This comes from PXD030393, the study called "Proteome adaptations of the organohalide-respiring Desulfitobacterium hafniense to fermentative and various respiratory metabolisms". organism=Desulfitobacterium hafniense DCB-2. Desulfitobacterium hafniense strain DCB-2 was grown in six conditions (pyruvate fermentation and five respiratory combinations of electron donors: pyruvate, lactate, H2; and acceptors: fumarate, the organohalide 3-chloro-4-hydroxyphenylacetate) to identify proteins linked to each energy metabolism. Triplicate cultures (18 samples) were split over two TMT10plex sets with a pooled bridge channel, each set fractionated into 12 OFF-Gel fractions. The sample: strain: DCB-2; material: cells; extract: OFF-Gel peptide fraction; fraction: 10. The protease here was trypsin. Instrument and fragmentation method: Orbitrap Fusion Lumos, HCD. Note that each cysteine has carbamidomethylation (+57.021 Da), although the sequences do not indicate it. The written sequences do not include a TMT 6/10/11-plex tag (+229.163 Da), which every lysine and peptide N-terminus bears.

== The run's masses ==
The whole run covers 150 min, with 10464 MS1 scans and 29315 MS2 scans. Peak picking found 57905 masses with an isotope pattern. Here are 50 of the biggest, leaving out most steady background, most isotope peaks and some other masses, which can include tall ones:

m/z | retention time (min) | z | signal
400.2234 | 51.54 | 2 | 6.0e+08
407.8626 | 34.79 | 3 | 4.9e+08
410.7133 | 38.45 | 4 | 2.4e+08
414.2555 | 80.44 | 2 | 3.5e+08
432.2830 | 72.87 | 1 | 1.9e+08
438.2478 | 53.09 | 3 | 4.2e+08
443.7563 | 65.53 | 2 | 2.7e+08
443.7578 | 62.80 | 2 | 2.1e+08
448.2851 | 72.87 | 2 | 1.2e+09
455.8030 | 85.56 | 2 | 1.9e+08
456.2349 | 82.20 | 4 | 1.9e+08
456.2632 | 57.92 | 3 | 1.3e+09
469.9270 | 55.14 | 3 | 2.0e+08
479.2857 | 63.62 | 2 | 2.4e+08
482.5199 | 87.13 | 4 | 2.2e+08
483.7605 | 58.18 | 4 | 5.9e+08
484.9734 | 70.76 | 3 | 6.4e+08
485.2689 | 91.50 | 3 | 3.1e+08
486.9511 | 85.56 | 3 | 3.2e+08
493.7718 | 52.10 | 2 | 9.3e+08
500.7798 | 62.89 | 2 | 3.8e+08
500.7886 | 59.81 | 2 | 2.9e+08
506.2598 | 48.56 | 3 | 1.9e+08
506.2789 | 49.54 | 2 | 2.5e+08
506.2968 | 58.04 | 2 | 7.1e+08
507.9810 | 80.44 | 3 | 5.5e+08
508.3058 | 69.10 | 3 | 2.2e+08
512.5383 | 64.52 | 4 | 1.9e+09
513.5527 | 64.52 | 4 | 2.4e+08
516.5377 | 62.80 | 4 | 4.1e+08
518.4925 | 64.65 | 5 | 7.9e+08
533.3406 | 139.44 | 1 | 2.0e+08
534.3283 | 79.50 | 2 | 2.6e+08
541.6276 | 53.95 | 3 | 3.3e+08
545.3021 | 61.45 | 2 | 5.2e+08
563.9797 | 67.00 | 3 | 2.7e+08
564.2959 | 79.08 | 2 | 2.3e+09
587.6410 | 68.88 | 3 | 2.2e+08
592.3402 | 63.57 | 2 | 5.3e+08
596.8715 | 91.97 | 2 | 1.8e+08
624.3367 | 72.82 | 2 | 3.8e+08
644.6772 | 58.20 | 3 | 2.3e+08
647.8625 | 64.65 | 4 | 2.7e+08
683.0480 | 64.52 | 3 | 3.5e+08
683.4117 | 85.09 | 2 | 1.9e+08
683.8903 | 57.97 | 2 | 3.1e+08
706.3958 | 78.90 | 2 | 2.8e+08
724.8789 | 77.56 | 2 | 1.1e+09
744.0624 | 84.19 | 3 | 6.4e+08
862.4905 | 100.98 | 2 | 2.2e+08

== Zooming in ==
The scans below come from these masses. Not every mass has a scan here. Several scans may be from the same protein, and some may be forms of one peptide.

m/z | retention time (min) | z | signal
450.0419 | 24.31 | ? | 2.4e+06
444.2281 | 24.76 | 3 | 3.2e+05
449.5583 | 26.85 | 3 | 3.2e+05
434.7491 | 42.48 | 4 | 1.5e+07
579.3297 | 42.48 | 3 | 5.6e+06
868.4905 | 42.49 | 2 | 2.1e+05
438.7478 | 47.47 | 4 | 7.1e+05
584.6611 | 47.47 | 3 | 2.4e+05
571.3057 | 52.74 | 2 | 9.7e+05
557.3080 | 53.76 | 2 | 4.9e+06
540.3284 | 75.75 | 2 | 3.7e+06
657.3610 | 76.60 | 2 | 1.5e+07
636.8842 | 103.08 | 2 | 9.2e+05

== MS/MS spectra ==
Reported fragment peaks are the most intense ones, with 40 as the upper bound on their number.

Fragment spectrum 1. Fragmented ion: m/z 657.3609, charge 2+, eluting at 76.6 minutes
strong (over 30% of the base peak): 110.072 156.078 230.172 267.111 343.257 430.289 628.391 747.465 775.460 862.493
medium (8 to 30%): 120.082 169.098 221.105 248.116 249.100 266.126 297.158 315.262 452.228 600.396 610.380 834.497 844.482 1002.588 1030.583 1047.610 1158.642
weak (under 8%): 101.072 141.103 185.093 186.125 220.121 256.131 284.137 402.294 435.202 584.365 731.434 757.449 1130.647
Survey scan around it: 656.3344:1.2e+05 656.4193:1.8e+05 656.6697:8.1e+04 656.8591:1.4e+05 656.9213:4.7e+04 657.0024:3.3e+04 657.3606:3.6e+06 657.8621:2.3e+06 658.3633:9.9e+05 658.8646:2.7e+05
Interpreted peaks: y1 = 156.08; y2 = 284.14; y4 = 452.23; b1 = 343.26; b2 = 430.29; b4 = 628.39; b5 = 775.46; b6 = 862.49; b8 = 1030.58; b9 = 1158.64; y2-H2O = 266.13; y2-NH3 = 267.11; y4-NH3 = 435.20; b4-H2O = 610.38; b5-H2O = 757.45; b6-H2O = 844.48; a1 = 315.26; a2 = 402.29; a4 = 600.40; a5 = 747.47; a6 = 834.50; a8 = 1002.59; a9 = 1130.65; int PA-CO = 141.10; int PA = 169.10; int SP = 185.09; int SPA = 256.13; int PAQ = 297.16; imm(Q) = 101.07; imm(H) = 110.07; imm(F) = 120.08; intact tag = 230.17
Top hit: ISPTFSPAQH, near certain, 99%
Source protein: Tryptophan synthase beta chain (trpB, B8FVH6)

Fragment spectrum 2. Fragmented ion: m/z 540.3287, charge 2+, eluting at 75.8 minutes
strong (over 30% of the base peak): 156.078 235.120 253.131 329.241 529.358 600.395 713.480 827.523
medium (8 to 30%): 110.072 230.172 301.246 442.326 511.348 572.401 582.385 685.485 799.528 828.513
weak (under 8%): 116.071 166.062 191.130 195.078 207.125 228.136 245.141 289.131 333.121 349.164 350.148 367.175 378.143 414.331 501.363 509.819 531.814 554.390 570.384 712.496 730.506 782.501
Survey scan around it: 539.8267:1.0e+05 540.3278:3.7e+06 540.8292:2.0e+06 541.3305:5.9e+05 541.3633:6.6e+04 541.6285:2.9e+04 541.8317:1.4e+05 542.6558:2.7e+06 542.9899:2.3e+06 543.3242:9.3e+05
Interpreted peaks: y1 = 156.08; y2 = 253.13; y3 = 367.18; b1 = 329.24; b2 = 442.33; b3 = 529.36; b4 = 600.40; b5 = 713.48; b6 = 827.52; y2-H2O = 235.12; y3-H2O = 349.16; y3-NH3 = 350.15; b3-H2O = 511.35; b4-H2O = 582.39; a1 = 301.25; a2 = 414.33; a3 = 501.36; a4 = 572.40; a5 = 685.49; a6 = 799.53; p-NH3++ = 531.81; int IN = 228.14; imm(H) = 110.07; intact tag = 230.17
Top hit: VISAINPH, near certain, 99%
Source protein: Radical SAM domain protein (Dhaf_2654, B8FW68)

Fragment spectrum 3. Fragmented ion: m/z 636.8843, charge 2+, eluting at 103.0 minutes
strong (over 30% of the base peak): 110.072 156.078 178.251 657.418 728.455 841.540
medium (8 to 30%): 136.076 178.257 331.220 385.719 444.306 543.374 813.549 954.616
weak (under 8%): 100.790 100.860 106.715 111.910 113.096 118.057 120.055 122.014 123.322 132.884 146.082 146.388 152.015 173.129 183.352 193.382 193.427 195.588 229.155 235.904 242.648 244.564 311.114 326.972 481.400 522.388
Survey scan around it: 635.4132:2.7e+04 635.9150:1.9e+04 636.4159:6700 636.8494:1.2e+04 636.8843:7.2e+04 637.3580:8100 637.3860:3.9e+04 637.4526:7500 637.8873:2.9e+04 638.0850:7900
Interpreted peaks: y1 = 156.08; b1 = 331.22; b2 = 444.31; b3 = 543.37; b4 = 657.42; b5 = 728.46; b6 = 841.54; b7 = 954.62; a6 = 813.55; imm(H) = 110.07; imm(Y) = 136.08
Top hit: TLVNALLYH, near certain, 99%
Source protein: Pseudouridine synthase (Dhaf_4022, B8FT16)

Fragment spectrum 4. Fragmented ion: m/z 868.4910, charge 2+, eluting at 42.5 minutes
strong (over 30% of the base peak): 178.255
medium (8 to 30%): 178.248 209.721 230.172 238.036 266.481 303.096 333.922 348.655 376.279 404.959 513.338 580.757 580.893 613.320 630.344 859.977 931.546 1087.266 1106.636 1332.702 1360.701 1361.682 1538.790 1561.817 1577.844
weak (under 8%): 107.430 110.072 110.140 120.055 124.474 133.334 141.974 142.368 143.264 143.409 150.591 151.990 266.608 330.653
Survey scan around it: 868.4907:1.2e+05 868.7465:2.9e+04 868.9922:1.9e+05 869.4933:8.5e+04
Interpreted peaks: y1 = 376.28; y2 = 513.34; y8 = 1106.64; b3 = 630.34; b10 = 1360.70; y10-H2O = 1332.70; b3-NH3 = 613.32; p-NH3++ = 859.98; imm(H) = 110.07; intact tag = 230.17
Top hit: REDLNHTGAHK, very likely, 90%
Source protein: Tryptophan synthase beta chain (trpB, B8FVH6)

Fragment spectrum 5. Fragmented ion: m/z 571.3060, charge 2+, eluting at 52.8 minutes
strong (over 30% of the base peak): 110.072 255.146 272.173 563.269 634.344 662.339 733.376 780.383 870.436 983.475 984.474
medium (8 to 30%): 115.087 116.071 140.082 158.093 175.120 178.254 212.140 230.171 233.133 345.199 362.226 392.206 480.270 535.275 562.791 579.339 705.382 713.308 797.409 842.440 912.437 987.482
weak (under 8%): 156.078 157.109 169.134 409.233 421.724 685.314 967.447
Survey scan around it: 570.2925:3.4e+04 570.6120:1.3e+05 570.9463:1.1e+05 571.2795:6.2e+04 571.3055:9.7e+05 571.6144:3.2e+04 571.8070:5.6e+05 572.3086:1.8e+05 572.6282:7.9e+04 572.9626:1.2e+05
Interpreted peaks: y1 = 175.12; y2 = 272.17; y3 = 409.23; y4 = 480.27; y5 = 579.34; y6 = 797.41; b1 = 345.20; b2 = 563.27; b3 = 662.34; b4 = 733.38; b5 = 870.44; y1-H2O = 157.11; y1-NH3 = 158.09; y2-NH3 = 255.15; y3-NH3 = 392.21; y6-NH3 = 780.38; a2 = 535.28; a3 = 634.34; a4 = 705.38; a5 = 842.44; p-NH3++ = 562.79; imm(H) = 110.07; intact tag = 230.17
Top hit: DW(diox)VAHPR, very likely, 90%
Source protein: Tryptophan synthase beta chain (trpB, B8FVH6)

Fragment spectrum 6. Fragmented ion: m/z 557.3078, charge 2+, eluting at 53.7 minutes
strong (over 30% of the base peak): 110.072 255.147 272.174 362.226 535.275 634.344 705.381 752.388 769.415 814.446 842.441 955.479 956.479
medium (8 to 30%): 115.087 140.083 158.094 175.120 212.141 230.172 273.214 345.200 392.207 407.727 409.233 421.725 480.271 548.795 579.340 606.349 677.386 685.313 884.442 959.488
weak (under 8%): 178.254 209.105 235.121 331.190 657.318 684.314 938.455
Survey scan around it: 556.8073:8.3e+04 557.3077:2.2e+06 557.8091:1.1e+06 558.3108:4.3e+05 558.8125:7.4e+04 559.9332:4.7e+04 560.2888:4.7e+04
Relative to scan 5, the neutral mass is about 28.00 Da lighter. The peaks in common include scan 5's b1, y1, y2, y3, y4 and y5. Moved by the same mass: that scan's b2 to 535.28, b3 to 634.34, b4 to 705.38, b5 to 842.44, y6 to 769.42.
Interpreted peaks: y1 = 175.12; y2 = 272.17; y3 = 409.23; y4 = 480.27; y5 = 579.34; y6 = 769.42; b1 = 345.20; b2 = 535.28; b3 = 634.34; b4 = 705.38; b5 = 842.44; b5++ = 421.73; y1-NH3 = 158.09; y2-NH3 = 255.15; y3-NH3 = 392.21; y6-NH3 = 752.39; a3 = 606.35; a4 = 677.39; a5 = 814.45; p-NH3++ = 548.80; int AH = 209.11; int HP = 235.12; imm(H) = 110.07; intact tag = 230.17
Top hit: DW(kyn)VAHPR, very likely, 90%
Source protein: Tryptophan synthase beta chain (trpB, B8FVH6)

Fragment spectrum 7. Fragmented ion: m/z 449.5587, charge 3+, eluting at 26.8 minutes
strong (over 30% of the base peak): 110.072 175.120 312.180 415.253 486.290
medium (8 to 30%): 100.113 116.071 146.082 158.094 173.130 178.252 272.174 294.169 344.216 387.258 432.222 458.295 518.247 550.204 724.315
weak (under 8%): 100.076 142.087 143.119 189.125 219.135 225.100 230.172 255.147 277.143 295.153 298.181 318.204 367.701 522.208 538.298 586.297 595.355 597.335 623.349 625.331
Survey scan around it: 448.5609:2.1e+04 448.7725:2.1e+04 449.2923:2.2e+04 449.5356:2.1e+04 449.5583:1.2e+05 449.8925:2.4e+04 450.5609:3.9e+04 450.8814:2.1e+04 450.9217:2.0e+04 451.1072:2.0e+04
Interpreted peaks: y1 = 175.12; y2 = 312.18; y6 = 724.32; b2 = 344.22; b3 = 415.25; b4 = 486.29; b5 = 623.35; b7++ = 432.22; b9++ = 518.25; y1-NH3 = 158.09; y2-H2O = 294.17; y2-NH3 = 295.15; a3 = 387.26; a4 = 458.30; a5 = 595.36; int HS = 225.10; imm(H) = 110.07; intact tag = 230.17
Top hit: GGAAHSH(ox)GDHR, likely, 70%
Source protein: 3-phosphoshikimate 1-carboxyvinyltransferase (aroA, B8G2R0), if the peptide is right

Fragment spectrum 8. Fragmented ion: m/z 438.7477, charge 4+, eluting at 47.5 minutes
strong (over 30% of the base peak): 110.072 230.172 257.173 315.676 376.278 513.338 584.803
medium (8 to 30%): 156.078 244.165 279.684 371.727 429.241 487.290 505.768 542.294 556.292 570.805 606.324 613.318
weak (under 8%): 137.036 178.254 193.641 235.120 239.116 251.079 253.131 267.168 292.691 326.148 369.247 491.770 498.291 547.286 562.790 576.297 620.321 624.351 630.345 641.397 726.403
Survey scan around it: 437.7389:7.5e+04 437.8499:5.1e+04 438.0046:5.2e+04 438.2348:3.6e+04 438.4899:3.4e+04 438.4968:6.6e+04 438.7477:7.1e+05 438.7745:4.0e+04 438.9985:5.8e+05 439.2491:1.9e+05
Against scan 4, this peptide measures about 15.99 Da heavier. Shared peaks include that scan's b3, y1 and y2.
Interpreted peaks: y1 = 376.28; y2 = 513.34; y2++ = 257.17; y3++ = 292.69; y4 = 641.40; y5++ = 371.73; b1++ = 193.64; b3 = 630.35; b3++ = 315.68; b5++ = 429.24; b6++ = 505.77; b7++ = 556.29; b8++ = 584.80; b9++ = 620.32; b2-NH3 = 498.29; b3-NH3 = 613.32; b4-NH3 = 726.40; b7-H2O++ = 547.29; imm(H) = 110.07; intact tag = 230.17
Top hit: REDLNH(ox)TGAHK, very likely, 90%
Source protein: Tryptophan synthase beta chain (trpB, B8FVH6)

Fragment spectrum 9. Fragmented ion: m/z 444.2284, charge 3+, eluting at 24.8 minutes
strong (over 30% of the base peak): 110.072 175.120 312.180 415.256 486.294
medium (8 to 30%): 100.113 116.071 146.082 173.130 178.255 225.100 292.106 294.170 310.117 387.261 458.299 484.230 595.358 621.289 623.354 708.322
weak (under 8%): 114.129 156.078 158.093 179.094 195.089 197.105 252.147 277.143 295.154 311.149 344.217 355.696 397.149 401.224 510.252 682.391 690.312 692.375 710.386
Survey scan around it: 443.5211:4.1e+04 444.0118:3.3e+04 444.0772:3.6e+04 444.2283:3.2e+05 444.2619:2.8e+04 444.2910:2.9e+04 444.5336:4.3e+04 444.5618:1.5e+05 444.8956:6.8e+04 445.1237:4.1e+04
Interpreted peaks: y1 = 175.12; y2 = 312.18; y4 = 484.23; y5 = 621.29; y5++ = 311.15; y6 = 708.32; b2 = 344.22; b3 = 415.26; b4 = 486.29; b5 = 623.35; b6 = 710.39; b6++ = 355.70; b9++ = 510.25; y1-NH3 = 158.09; y2-H2O = 294.17; y2-NH3 = 295.15; y6-H2O = 690.31; b6-H2O = 692.38; a3 = 387.26; a4 = 458.30; a5 = 595.36; a6 = 682.39; int HG = 195.09; int HS-CO = 197.11; int HS = 225.10; int HGD = 310.12; int SHGD = 397.15; imm(H) = 110.07
Top hit: GGAAHSHGDHR, near certain, 99%
Source protein: 3-phosphoshikimate 1-carboxyvinyltransferase (aroA, B8G2R0)

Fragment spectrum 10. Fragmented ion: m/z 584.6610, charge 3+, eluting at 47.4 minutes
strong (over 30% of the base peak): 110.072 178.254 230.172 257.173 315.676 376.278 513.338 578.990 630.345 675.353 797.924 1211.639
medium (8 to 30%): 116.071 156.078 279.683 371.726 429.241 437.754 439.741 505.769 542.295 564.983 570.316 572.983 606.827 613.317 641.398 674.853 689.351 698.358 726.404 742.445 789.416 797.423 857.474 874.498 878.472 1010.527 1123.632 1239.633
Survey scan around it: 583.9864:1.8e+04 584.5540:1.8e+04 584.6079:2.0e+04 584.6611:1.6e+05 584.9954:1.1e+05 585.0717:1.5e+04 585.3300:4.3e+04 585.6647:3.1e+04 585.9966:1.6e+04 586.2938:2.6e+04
The same neutral mass as scan 8, at another charge and at about the same time. Recurring here: scan 8's b3++, b5++, b6++, y1, y2, y2++, y4 and y5++.
Interpreted peaks: y1 = 376.28; y2 = 513.34; y2++ = 257.17; y4 = 641.40; y5 = 742.45; y5++ = 371.73; b3 = 630.35; b3++ = 315.68; b5 = 857.47; b5++ = 429.24; b6 = 1010.53; b6++ = 505.77; b9 = 1239.63; y6-NH3 = 878.47; y6-NH3++ = 439.74; y10-H2O++ = 674.85; b3-NH3 = 613.32; b4-NH3 = 726.40; a9 = 1211.64; p-NH3+++ = 578.99; imm(H) = 110.07; intact tag = 230.17
Top hit: REDLNH(ox)TGAHK, very likely, 90%
Source protein: Tryptophan synthase beta chain (trpB, B8FVH6)

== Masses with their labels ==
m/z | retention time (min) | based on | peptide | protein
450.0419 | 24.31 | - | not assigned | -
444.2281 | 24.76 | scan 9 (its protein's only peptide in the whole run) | GGAAHSHGDHR | aroA (rests on one peptide)
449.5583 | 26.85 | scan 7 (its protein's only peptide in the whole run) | GGAAHSH(ox)GDHR (uncertain) | aroA, if the peptide is right (rests on one peptide)
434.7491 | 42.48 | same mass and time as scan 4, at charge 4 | REDLNHTGAHK | trpB
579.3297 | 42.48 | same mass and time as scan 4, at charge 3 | REDLNHTGAHK | trpB
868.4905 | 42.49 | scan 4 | REDLNHTGAHK | trpB
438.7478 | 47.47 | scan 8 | REDLNH(ox)TGAHK | trpB
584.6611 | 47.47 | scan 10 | REDLNH(ox)TGAHK | trpB
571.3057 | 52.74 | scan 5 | DW(diox)VAHPR | trpB
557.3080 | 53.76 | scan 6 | DW(kyn)VAHPR | trpB
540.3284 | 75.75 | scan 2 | VISAINPH | Radical SAM domain protein (B8FW68)
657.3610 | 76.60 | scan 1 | ISPTFSPAQH | trpB
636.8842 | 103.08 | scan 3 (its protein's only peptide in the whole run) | TLVNALLYH | Pseudouridine synthase (B8FT16) (rests on one peptide)

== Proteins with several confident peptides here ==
- Scans 1, 4, 5, 6, 8 and 10: 3 peptides of Tryptophan synthase beta chain (trpB, B8FVH6). These scans cover residues 84-94, 183-189 and 368-377 of its 399 residues.